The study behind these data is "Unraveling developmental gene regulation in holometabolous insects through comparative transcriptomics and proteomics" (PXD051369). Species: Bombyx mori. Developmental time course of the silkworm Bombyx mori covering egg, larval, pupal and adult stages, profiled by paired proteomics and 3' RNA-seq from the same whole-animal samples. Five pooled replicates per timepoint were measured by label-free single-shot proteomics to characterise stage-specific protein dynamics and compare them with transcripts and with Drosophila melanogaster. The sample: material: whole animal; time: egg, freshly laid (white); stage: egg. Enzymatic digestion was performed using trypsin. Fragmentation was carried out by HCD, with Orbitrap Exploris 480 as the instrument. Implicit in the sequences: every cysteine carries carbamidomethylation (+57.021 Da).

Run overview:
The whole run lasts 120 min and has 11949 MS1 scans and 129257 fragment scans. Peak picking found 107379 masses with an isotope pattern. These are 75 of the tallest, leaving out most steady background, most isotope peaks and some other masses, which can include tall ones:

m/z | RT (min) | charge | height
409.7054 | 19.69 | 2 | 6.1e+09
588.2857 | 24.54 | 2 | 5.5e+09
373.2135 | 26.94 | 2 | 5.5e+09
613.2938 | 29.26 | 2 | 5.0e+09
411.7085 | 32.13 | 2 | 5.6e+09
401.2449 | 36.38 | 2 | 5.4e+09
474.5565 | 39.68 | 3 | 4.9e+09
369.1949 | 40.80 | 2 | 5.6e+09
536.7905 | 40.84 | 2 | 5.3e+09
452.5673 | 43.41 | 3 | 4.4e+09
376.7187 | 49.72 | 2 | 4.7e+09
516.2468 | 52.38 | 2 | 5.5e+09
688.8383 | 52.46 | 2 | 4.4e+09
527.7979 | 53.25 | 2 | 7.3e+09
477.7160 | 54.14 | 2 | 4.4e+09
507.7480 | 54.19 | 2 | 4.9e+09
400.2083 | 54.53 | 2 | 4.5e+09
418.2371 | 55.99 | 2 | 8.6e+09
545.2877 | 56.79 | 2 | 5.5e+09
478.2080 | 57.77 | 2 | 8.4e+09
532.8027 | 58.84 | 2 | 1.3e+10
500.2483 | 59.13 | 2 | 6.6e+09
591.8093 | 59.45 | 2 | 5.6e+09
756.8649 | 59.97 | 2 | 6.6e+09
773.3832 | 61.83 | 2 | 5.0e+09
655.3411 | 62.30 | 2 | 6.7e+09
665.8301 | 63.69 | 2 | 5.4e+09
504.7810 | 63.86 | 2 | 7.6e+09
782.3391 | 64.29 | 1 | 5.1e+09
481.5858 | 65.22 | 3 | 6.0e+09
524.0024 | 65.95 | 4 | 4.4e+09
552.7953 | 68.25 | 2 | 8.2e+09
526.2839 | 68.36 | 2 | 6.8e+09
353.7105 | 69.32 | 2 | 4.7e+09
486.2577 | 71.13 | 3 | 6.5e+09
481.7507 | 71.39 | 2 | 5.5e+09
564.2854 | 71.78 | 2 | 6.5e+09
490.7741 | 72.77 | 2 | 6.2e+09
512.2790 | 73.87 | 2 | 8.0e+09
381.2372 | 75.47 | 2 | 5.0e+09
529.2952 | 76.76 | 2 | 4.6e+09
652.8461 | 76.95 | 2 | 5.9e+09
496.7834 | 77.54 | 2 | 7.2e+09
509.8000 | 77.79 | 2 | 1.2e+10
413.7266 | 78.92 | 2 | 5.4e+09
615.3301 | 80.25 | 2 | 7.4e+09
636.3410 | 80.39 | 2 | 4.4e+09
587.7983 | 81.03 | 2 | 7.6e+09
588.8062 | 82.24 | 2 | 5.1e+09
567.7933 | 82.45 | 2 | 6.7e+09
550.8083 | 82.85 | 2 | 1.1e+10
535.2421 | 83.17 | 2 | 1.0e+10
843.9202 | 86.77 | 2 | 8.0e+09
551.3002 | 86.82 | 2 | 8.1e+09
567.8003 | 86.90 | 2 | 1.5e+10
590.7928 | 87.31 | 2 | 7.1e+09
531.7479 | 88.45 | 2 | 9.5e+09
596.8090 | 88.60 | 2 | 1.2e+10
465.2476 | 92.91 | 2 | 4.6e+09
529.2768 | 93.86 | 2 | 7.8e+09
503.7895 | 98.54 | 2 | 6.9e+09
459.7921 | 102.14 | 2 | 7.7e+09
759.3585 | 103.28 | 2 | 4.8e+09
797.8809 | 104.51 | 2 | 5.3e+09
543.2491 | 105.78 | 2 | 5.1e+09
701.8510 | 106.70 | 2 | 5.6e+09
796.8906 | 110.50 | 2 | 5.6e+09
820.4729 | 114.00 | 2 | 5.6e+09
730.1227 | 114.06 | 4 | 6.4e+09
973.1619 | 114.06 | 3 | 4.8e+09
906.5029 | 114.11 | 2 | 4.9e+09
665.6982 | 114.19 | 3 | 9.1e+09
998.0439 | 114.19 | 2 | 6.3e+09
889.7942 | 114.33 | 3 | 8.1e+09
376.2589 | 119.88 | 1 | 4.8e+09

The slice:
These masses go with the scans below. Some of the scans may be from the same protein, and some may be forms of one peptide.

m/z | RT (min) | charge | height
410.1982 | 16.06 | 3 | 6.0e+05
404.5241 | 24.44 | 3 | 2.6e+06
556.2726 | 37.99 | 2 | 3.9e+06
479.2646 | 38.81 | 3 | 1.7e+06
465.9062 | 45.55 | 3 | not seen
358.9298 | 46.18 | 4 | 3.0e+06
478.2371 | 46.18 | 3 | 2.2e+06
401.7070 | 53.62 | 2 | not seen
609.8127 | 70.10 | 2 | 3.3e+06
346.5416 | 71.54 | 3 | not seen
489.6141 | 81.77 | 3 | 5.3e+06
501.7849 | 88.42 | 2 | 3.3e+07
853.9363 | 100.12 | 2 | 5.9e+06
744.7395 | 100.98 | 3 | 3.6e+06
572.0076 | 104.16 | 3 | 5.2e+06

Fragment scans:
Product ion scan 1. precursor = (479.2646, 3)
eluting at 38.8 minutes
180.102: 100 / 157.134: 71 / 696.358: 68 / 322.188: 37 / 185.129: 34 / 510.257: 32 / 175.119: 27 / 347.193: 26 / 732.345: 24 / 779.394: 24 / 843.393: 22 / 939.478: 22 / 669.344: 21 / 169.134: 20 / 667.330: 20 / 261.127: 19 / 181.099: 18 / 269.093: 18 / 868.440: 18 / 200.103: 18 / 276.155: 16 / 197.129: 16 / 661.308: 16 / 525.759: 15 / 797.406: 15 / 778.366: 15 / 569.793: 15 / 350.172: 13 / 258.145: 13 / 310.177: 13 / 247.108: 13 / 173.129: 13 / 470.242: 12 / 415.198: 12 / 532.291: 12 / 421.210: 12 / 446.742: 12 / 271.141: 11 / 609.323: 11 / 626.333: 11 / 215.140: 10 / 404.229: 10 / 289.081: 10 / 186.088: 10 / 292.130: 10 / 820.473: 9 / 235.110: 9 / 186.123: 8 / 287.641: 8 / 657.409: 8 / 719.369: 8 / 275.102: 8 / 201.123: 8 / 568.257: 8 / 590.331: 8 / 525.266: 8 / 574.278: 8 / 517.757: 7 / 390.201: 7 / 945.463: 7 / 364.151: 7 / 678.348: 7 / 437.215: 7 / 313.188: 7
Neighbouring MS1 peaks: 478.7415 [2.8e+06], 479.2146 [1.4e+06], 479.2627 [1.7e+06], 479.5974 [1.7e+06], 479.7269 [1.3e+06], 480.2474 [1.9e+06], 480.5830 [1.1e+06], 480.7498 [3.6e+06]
Best hit: ALLAQAAQHQTQR (99%)
From: CTLH domain-containing protein (A0A8R2QW85)
Fragment matches:
- 157.134: a2
- 175.119: y1
- 185.129: b2
- 271.141: int. AQA
- 313.188: int. LAQ
- 390.201: y6-H2O^2
- 404.229: y3
- 470.242: y8^2
- 525.266: y9-H2O^2
- 525.759: y9-NH3^2
- 532.291: y4
- 569.793: y10^2
- 626.333: y11^2
- 669.344: y5
- 779.394: y6-H2O
- 797.406: y6
- 868.440: y7
- 939.478: y8
Likely co-fragmented peptide: LM[+15.9949]SVYAEK, charge 2, m/z 478.74; its peaks: b2 261.127, y2 276.155, y3 347.193, y4 510.257, y5 609.323, y6 696.358, y7 843.393

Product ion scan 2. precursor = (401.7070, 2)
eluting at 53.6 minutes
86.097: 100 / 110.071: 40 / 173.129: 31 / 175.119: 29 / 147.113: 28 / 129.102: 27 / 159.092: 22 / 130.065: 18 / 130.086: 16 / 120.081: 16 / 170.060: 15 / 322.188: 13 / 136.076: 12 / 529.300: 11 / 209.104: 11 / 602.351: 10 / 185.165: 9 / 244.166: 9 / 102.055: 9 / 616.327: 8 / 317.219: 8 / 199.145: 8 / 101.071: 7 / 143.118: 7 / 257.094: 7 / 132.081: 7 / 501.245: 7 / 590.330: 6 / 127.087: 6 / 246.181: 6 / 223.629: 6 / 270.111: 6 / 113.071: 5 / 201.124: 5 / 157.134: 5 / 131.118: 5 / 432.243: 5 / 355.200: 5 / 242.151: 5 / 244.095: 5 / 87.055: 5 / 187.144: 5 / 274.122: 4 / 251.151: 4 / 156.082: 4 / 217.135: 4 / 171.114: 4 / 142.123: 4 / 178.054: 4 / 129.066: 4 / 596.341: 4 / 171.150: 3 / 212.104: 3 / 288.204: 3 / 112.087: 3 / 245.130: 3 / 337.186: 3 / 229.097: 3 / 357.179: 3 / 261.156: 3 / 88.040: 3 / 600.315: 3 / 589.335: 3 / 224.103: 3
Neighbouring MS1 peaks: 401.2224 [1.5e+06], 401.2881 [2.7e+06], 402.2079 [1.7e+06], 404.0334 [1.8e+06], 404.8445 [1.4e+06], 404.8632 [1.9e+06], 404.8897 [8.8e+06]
Best hit: WSPDGLK (90%)
From: CTLH domain-containing protein (A0A8R2QW85)
Fragment matches:
- 86.097: immonium L/I
- 88.040: immonium D
- 129.102: y1-H2O
- 130.086: y1-NH3
- 147.113: y1
- 159.092: immonium W
- 270.111: int. PDG
- 274.122: b2
- 317.219: y3
- 432.243: y4
- 529.300: y5
- 616.327: y6

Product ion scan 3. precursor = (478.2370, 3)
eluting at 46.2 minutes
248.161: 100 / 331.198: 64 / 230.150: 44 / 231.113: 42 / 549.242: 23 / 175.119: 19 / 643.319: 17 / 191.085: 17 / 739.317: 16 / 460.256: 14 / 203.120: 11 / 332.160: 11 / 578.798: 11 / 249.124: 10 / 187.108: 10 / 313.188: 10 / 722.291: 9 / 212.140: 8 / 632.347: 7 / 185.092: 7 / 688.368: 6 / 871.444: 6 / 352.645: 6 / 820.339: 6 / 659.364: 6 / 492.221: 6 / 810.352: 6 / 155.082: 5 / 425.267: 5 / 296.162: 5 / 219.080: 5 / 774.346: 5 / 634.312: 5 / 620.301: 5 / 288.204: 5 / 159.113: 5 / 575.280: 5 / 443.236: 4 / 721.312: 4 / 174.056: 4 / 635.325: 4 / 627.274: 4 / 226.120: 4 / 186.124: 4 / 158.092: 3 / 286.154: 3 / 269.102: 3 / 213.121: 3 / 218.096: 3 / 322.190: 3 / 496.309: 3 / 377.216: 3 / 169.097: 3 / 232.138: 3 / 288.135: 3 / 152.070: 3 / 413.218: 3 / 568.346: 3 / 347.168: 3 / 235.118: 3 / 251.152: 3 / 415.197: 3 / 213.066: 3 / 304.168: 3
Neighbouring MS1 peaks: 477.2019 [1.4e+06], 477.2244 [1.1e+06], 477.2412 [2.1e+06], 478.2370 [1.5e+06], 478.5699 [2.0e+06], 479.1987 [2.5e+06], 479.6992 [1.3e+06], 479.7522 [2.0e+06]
Best hit: FEERPDYAHLR (90%)
From: non-specific serine/threonine protein kinase (692728, Q56R81)
Fragment matches:
- 158.092: y1-NH3
- 175.119: y1
- 249.124: a2
- 288.204: y2
- 425.267: y3
- 578.798: y9^2
- 634.312: y10-H2O^2
- 643.319: y10^2
- 659.364: y5
- 774.346: b6
- 871.444: y7

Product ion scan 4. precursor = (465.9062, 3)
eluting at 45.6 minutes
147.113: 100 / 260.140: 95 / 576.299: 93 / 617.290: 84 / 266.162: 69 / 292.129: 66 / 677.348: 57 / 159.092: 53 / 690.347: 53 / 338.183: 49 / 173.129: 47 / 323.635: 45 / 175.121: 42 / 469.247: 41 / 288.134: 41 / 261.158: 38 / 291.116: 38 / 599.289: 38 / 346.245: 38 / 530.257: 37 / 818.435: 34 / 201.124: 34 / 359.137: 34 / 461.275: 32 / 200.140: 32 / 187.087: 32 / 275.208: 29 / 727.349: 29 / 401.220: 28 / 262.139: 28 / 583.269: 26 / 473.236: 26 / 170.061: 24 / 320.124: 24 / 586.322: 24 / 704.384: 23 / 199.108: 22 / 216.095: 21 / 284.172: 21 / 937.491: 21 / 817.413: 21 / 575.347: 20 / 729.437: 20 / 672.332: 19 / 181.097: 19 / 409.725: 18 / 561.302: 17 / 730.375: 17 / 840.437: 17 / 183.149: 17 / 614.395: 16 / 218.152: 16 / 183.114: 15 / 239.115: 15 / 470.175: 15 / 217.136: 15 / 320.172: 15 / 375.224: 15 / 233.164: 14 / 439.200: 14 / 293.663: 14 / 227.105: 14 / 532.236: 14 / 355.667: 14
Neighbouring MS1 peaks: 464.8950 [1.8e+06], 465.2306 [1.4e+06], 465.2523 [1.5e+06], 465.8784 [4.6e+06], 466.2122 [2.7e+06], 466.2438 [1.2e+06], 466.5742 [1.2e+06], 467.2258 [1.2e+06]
Best hit: NELTPLQHDTAR with an M+1 precursor (80%); else another sequence or form (20%)
From: CTLH domain-containing protein (A0A8R2QW85), if the peptide is right
Fragment matches:
- 175.121: y1
- 216.095: a2
- 355.667: y6-NH3^2
- 469.247: y8^2
- 599.289: y5
- 727.349: y6
- 840.437: y7
- 937.491: y8

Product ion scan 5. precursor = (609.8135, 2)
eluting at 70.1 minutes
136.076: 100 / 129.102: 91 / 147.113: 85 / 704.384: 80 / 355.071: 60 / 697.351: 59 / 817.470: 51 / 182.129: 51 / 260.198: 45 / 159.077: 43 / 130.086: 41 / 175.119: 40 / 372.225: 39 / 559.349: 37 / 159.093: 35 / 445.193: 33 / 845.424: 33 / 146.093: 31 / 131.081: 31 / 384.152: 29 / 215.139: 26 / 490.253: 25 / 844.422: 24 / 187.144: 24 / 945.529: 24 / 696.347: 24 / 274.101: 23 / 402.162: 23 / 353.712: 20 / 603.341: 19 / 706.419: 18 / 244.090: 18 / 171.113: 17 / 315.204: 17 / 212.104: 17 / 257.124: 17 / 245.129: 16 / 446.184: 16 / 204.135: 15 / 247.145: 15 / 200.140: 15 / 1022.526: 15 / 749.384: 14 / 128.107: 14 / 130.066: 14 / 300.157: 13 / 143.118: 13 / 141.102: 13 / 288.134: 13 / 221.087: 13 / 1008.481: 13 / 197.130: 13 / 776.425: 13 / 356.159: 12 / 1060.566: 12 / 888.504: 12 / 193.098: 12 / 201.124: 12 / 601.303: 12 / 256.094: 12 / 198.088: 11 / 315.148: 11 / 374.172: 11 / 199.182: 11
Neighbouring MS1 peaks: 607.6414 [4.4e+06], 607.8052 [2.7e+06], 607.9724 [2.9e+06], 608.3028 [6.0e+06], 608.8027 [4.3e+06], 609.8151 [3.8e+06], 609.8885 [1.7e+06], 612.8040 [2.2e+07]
Best hit: TGDGAITIDDIK (99%)
From: EF-hand domain-containing protein (732931, A0A8R2GDP3)
Fragment matches:
- 129.102: y1-H2O
- 130.086: y1-NH3
- 131.081: a2
- 147.113: y1
- 159.077: b2
- 256.094: b3-H2O
- 260.198: y2
- 274.101: b3
- 384.152: b5-H2O
- 402.162: b5
- 445.193: int. TIDD
- 490.253: y4
- 601.303: p-NH3^2
- 603.341: y5
- 704.384: y6
- 817.470: y7
- 888.504: y8
- 945.529: y9
- 1060.566: y10

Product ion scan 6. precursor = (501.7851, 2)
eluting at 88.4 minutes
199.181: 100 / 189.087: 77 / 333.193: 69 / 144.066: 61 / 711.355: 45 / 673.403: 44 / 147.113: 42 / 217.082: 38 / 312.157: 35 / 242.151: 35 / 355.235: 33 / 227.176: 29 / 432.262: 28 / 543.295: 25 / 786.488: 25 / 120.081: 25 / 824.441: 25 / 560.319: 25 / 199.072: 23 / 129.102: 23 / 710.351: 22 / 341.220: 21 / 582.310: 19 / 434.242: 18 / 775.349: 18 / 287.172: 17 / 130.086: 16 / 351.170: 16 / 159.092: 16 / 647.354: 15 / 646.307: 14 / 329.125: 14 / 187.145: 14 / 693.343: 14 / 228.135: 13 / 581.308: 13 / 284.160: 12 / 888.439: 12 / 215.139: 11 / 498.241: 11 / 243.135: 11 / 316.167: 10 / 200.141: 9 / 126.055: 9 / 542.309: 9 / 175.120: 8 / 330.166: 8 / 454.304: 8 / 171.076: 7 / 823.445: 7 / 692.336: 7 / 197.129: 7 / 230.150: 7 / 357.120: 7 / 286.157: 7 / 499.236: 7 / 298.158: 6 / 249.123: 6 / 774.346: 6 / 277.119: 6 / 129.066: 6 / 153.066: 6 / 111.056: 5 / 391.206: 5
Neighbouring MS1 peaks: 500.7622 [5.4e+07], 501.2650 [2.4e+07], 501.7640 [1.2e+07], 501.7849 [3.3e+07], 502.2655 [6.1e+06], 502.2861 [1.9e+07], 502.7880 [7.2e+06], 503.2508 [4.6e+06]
Best hit: DTLIQVWK (99%)
From: Beta-hexosaminidase (A0A8R2AJL6)
Fragment matches:
- 129.102: y1-H2O
- 130.086: y1-NH3
- 147.113: y1
- 159.092: immonium W
- 189.087: a2
- 199.072: b2-H2O
- 217.082: b2
- 312.157: b3-H2O
- 316.167: y2-NH3
- 330.166: b3
- 333.193: y2
- 341.220: int. IQV
- 355.235: int. LIQ
- 432.262: y3
- 454.304: int. LIQV
- 542.309: y4-H2O
- 543.295: y4-NH3
- 560.319: y4
- 673.403: y5
- 786.488: y6

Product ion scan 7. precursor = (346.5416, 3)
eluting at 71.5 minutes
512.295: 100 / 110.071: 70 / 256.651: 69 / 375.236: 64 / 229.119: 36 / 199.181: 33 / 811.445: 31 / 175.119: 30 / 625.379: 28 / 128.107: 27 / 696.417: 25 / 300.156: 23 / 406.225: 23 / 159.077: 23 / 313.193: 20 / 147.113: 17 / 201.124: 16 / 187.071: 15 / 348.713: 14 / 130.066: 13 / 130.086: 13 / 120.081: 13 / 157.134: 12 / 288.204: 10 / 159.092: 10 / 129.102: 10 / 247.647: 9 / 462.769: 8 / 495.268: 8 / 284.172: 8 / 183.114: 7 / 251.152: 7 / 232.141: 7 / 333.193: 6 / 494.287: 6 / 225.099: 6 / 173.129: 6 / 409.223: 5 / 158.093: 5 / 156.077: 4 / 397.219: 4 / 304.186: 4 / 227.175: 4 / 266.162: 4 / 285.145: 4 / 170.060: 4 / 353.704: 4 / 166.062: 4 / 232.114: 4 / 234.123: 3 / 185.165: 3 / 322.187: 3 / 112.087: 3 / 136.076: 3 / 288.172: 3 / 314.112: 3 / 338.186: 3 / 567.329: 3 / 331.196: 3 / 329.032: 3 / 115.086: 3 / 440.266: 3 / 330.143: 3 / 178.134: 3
Best hit: LLDALHSLR (99%)
From: CTLH domain-containing protein (A0A8R2QW85)
Fragment matches:
- 110.071: immonium H
- 112.087: immonium R-NH3
- 158.093: y1-NH3
- 159.077: int. DA-CO
- 173.129: int. SL-CO
- 175.119: y1
- 183.114: int. SL-H2O
- 187.071: int. DA
- 199.181: a2
- 201.124: int. SL
- 225.099: int. HS
- 227.175: b2
- 229.119: int. LD
- 247.647: y4-H2O^2
- 251.152: int. LH
- 256.651: y4^2
- 288.204: y2
- 300.156: int. LDA
- 304.186: y5-H2O^2
- 313.193: y5^2
- 322.187: int. ALH
- 338.186: int. LHS
- 348.713: y6^2
- 375.236: y3
- 397.219: y7-H2O^2
- 406.225: y7^2
- 409.223: int. ALHS
- 462.769: y8^2
- 494.287: y4-H2O
- 495.268: y4-NH3
- 512.295: y4
- 625.379: y5
- 696.417: y6
- 811.445: y7

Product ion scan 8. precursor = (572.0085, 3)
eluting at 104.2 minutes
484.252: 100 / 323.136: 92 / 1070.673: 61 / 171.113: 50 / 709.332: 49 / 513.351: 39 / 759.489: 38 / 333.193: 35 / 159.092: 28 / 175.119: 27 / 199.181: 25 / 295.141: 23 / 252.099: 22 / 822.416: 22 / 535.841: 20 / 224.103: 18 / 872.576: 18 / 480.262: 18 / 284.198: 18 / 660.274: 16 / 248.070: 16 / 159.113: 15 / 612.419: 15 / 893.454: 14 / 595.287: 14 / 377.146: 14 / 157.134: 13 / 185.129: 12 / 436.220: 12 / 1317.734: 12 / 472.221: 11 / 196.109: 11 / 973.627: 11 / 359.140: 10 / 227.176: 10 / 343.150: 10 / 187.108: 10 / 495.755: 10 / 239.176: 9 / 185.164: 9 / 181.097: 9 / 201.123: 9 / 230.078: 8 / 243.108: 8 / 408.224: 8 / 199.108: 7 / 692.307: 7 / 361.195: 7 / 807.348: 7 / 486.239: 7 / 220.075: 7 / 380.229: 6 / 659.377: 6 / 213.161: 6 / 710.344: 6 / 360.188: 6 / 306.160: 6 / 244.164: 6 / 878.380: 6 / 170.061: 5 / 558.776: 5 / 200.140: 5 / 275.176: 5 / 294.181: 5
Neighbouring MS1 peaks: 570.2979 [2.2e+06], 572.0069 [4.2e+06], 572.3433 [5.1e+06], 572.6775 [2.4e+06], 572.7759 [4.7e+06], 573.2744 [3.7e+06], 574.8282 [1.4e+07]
Best hit: VALISCPTLFVPLKR (99%)
From: Protein-lysine N-methyltransferase 101735505 (101735505, A0A8R2ALR7)
Fragment matches:
- 171.113: b2
- 175.119: y1
- 200.140: y3-NH3^2
- 284.198: b3
- 359.140: int. CPT
- 472.221: int. CPTL
- 513.351: y4
- 535.841: y9^2
- 612.419: y5
- 659.377: y11^2
- 759.489: y6
- 872.576: y7
- 973.627: y8
- 1070.673: y9
- 1317.734: y11

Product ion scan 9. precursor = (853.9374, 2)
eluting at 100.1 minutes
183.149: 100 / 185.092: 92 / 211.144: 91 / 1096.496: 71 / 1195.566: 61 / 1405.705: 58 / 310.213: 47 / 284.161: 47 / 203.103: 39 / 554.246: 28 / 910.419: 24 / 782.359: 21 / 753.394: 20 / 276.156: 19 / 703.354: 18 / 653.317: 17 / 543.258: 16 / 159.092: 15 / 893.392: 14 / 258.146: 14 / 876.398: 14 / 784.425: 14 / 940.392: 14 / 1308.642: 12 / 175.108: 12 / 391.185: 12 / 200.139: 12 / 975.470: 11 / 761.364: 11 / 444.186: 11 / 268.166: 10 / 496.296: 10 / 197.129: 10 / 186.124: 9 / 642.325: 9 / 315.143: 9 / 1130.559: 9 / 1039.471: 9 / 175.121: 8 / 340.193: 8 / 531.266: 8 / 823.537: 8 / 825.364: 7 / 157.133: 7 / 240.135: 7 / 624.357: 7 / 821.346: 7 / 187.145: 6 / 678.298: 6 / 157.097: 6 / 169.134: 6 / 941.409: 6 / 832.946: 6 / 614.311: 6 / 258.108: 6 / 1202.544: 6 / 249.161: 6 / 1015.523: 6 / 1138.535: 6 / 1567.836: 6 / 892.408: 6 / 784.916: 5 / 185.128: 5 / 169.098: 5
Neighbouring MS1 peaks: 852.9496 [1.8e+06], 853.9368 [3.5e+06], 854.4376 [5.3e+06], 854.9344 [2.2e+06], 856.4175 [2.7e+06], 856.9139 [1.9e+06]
Best hit: TTVPIVWQEVYDEK (99%)
From: Beta-hexosaminidase (A0A8R2AJL6)
Fragment matches:
- 159.092: immonium W
- 169.134: int. VP-CO
- 175.108: a2
- 183.149: int. PI-CO
- 185.092: b2-H2O
- 197.129: int. VP
- 203.103: b2
- 211.144: int. PI
- 258.108: int. QE
- 258.146: y2-H2O
- 276.156: y2
- 284.161: b3-H2O
- 310.213: int. VPI
- 315.143: int. WQ
- 391.185: y3
- 444.186: int. WQE
- 496.296: int. PIVW
- 543.258: int. VWQE
- 554.246: y4
- 653.317: y5
- 703.354: y11^2
- 753.394: int. PIVWQE
- 782.359: y6
- 892.408: y7-H2O
- 893.392: y7-NH3
- 910.419: y7
- 1096.496: y8
- 1195.566: y9
- 1308.642: y10
- 1405.705: y11

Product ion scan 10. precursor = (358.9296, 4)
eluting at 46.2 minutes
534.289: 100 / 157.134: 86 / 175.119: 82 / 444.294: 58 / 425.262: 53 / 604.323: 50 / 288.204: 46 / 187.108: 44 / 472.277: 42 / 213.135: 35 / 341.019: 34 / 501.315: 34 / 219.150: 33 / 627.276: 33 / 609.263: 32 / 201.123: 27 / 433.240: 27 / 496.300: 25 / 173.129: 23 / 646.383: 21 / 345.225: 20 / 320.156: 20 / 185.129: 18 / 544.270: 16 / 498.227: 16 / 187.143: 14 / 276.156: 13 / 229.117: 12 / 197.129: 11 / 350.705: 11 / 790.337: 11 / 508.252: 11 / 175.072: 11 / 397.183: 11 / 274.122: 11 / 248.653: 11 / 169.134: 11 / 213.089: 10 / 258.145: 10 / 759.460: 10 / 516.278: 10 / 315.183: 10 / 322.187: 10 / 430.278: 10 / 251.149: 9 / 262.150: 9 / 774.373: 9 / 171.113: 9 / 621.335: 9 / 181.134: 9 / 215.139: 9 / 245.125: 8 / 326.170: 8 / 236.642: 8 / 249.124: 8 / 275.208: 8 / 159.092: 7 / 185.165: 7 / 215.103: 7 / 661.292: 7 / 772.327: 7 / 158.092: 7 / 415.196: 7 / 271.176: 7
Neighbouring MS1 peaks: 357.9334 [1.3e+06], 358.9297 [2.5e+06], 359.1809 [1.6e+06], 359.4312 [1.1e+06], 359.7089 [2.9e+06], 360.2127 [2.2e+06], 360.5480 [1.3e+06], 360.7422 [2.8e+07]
The same neutral mass as scan 3, at another charge and at about the same time. Recurring here: scan 3's y1, y2 and y3.
Best hit: FEERPDYAHLR (90%)
From: non-specific serine/threonine protein kinase (692728, Q56R81)
Fragment matches:
- 158.092: y1-NH3
- 175.119: y1
- 213.135: y3^2
- 248.653: y4^2
- 249.124: a2
- 271.176: y2-NH3
- 288.204: y2
- 322.187: int. AHL
- 397.183: int. EER-H2O
- 415.196: int. EER
- 425.262: y3
- 496.300: y4

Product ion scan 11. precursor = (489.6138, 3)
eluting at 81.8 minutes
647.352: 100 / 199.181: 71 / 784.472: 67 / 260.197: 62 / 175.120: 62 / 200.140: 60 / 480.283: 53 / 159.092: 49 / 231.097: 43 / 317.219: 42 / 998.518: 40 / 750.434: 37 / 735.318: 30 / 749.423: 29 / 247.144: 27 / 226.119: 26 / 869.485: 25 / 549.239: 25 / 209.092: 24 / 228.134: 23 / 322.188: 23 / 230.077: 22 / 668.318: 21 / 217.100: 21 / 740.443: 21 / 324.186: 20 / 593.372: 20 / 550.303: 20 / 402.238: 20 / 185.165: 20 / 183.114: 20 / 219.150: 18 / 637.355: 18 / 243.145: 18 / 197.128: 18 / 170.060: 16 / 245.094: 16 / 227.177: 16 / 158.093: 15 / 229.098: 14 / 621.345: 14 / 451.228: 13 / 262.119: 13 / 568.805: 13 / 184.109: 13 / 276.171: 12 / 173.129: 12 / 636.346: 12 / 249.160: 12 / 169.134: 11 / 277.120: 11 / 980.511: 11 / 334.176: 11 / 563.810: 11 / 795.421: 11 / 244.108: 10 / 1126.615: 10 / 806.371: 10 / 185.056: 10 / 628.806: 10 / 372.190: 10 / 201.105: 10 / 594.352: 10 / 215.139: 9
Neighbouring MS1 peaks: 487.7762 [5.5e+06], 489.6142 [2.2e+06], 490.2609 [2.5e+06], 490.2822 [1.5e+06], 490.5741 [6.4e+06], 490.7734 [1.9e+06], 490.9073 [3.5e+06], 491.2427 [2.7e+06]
Best hit: LLNKEEFLYGIK (99%)
From: EF-hand domain-containing protein (732931, A0A8R2GDP3)
Fragment matches:
- 199.181: a2
- 227.177: b2
- 260.197: y2
- 317.219: y3
- 324.186: b3-NH3
- 334.176: int. LYG
- 372.190: int. NKE
- 480.283: y4
- 563.810: y9^2
- 593.372: y5
- 740.443: y6
- 869.485: y7
- 980.511: y8-H2O
- 998.518: y8
- 1126.615: y9

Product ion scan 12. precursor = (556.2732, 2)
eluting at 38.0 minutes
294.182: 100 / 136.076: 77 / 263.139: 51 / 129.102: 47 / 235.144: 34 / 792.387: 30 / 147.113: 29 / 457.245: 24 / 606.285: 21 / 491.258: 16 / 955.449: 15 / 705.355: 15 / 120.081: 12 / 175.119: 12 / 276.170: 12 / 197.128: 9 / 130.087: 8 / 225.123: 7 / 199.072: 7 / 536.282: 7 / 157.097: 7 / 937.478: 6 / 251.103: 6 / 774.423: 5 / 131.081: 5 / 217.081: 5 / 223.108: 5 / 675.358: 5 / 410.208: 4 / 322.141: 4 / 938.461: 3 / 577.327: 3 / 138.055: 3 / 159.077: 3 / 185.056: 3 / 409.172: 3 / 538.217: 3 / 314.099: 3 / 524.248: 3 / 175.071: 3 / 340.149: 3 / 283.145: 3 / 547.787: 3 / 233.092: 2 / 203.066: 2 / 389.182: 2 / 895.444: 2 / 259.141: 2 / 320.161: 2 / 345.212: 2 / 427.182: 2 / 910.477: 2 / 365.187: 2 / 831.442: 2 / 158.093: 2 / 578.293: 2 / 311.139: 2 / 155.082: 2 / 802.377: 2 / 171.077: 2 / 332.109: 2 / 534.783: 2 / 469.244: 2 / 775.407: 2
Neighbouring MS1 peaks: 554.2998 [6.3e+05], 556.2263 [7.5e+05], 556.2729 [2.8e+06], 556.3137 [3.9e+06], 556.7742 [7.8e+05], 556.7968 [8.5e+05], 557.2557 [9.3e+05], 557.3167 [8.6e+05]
Best hit: GVYSVDSQTR (99%)
From: EF-hand domain-containing protein (732931, A0A8R2GDP3)
Fragment matches:
- 129.102: a2
- 136.076: immonium Y
- 157.097: b2
- 158.093: y1-NH3
- 175.119: y1
- 259.141: y2-NH3
- 276.170: y2
- 320.161: b3
- 389.182: b4-H2O
- 491.258: y4
- 606.285: y5
- 705.355: y6
- 792.387: y7
- 955.449: y8

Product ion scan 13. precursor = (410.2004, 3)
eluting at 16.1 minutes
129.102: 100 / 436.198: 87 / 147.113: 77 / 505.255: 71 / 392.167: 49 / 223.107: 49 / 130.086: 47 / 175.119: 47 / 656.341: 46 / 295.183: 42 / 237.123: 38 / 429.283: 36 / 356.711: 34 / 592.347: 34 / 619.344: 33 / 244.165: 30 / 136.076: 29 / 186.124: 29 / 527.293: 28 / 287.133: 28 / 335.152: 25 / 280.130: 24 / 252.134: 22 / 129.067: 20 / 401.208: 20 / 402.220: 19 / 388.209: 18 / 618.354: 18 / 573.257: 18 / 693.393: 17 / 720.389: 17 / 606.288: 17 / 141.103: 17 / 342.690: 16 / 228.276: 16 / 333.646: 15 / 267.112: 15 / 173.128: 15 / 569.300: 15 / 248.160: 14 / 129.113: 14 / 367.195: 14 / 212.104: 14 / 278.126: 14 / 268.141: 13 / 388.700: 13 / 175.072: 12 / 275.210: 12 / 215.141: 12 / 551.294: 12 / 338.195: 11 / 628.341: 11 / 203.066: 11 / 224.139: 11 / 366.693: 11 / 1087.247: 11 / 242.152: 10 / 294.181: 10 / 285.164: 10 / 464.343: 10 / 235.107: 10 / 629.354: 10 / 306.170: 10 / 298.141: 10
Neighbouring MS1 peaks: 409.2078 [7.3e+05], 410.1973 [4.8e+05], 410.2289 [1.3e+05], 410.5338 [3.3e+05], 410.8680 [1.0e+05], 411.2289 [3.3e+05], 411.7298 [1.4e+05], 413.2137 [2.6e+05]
Best hit: QRIEEHTCR (99%)
From: Beta-hexosaminidase (A0A8R2AJL6)
Fragment matches:
- 129.113: immonium R
- 175.119: y1
- 268.141: b2-NH3
- 278.126: y4-H2O^2
- 285.164: b2
- 287.133: y4^2
- 335.152: y2
- 436.198: y3
- 527.293: b4
- 573.257: y4
- 628.341: a5
- 656.341: b5

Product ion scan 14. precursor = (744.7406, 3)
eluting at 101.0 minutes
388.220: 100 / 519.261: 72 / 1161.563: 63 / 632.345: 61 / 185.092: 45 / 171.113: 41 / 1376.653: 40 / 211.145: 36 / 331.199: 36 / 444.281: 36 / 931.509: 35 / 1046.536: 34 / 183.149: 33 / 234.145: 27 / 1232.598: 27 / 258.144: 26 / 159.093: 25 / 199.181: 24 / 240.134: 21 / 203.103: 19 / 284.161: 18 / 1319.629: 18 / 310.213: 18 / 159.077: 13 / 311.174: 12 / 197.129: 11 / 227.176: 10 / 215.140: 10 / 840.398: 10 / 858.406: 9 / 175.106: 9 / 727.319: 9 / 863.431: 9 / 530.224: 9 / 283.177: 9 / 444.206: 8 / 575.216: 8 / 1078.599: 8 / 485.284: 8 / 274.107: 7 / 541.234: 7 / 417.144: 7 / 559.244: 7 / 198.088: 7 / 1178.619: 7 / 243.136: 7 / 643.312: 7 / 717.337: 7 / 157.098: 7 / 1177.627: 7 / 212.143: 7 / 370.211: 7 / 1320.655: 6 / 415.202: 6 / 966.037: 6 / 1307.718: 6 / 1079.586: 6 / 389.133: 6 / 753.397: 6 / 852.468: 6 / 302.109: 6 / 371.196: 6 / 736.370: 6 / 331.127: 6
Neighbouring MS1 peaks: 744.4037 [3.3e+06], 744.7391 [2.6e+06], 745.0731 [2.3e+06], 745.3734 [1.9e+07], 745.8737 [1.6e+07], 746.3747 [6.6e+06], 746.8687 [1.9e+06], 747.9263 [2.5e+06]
Best hit: TTVPIVWQEVYDEKVPISK with an M+1 precursor (70%); else another sequence or form (30%)
From: Beta-hexosaminidase (A0A8R2AJL6), if the peptide is right
Fragment matches:
- 159.093: immonium W
- 175.106: a2
- 185.092: b2-H2O
- 203.103: b2
- 234.145: y2
- 284.161: b3-H2O
- 444.281: y4
- 1177.627: y10

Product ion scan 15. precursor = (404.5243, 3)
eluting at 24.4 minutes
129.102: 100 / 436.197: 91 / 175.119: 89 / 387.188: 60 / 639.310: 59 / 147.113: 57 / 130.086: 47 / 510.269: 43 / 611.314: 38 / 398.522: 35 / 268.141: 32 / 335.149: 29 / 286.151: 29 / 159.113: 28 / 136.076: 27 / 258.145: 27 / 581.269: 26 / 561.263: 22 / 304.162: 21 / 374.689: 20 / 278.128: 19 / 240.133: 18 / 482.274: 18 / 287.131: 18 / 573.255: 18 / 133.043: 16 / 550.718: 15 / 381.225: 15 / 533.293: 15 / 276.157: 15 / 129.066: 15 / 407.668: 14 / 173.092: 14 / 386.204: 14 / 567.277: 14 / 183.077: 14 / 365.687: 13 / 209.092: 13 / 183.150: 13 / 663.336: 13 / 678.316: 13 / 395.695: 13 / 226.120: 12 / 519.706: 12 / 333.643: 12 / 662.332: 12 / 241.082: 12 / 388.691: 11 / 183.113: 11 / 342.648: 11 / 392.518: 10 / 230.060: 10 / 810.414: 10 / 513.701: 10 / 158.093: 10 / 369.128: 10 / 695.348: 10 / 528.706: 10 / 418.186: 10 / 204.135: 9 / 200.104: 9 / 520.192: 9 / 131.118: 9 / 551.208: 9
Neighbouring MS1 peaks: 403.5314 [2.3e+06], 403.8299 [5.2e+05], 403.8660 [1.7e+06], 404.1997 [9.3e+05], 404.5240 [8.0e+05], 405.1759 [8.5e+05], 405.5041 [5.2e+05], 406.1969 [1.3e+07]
Against scan 13, this peptide measures about 17.03 Da lighter. The peaks in common include scan 13's y1, y2, y3, y4 and y4^2. Moved by the same mass: that scan's b2 to 268.141, b4 to 510.269, b5 to 639.310.
Best hit: [-17.0265]-QRIEEHTCR (99%)
From: Beta-hexosaminidase (A0A8R2AJL6)
Fragment matches:
- 133.043: immonium C(cam)
- 158.093: y1-NH3
- 175.119: y1
- 268.141: b2
- 278.128: y4-H2O^2
- 287.131: y4^2
- 335.149: y2
- 342.648: y5-H2O^2
- 381.225: b3
- 388.691: b6^2
- 398.522: p-H2O^3
- 418.186: y3-H2O
- 436.197: y3
- 482.274: a4
- 510.269: b4
- 573.255: y4
- 611.314: a5
- 639.310: b5

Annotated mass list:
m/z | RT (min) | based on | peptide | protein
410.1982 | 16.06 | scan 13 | QRIEEHTCR | Beta-hexosaminidase (A0A8R2AJL6)
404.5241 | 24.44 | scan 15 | [-17.0265]-QRIEEHTCR | Beta-hexosaminidase (A0A8R2AJL6)
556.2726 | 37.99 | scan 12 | GVYSVDSQTR | EF-hand domain-containing protein (A0A8R2GDP3)
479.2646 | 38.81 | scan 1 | ALLAQAAQHQTQR | CTLH domain-containing protein (A0A8R2QW85)
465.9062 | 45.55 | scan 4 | NELTPLQHDTAR with an M+1 precursor (uncertain) | CTLH domain-containing protein (A0A8R2QW85), if the peptide is right
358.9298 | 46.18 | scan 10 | FEERPDYAHLR | non-specific serine/threonine protein kinase (Q56R81)
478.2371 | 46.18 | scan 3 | FEERPDYAHLR | non-specific serine/threonine protein kinase (Q56R81)
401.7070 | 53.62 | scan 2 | WSPDGLK | CTLH domain-containing protein (A0A8R2QW85)
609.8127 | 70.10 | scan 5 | TGDGAITIDDIK | EF-hand domain-containing protein (A0A8R2GDP3)
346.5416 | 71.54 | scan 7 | LLDALHSLR | CTLH domain-containing protein (A0A8R2QW85)
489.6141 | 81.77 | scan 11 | LLNKEEFLYGIK | EF-hand domain-containing protein (A0A8R2GDP3)
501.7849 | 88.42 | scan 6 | DTLIQVWK | Beta-hexosaminidase (A0A8R2AJL6)
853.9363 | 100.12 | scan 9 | TTVPIVWQEVYDEK | Beta-hexosaminidase (A0A8R2AJL6)
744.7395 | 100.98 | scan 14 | TTVPIVWQEVYDEKVPISK with an M+1 precursor (uncertain) | Beta-hexosaminidase (A0A8R2AJL6), if the peptide is right
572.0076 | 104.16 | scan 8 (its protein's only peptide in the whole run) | VALISCPTLFVPLKR | Protein-lysine N-methyltransferase 101735505 (A0A8R2ALR7) (rests on one peptide)

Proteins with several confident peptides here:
- Scans 1, 2 and 7: 3 peptides of CTLH domain-containing protein (A0A8R2QW85). These scans cover residues 126-134, 200-212 and 263-269 of its 548 residues. Scan 4 may belong here too.
- Scans 5, 11 and 12: 3 peptides of EF-hand domain-containing protein (732931, A0A8R2GDP3). These scans cover residues 109-120 and 177-198 of its 259 residues.
- Scans 6, 9, 13 and 15: 3 peptides of Beta-hexosaminidase (A0A8R2AJL6). These scans cover residues 397-410, 416-423 and 531-539 of its 559 residues. Scan 14 may belong here too.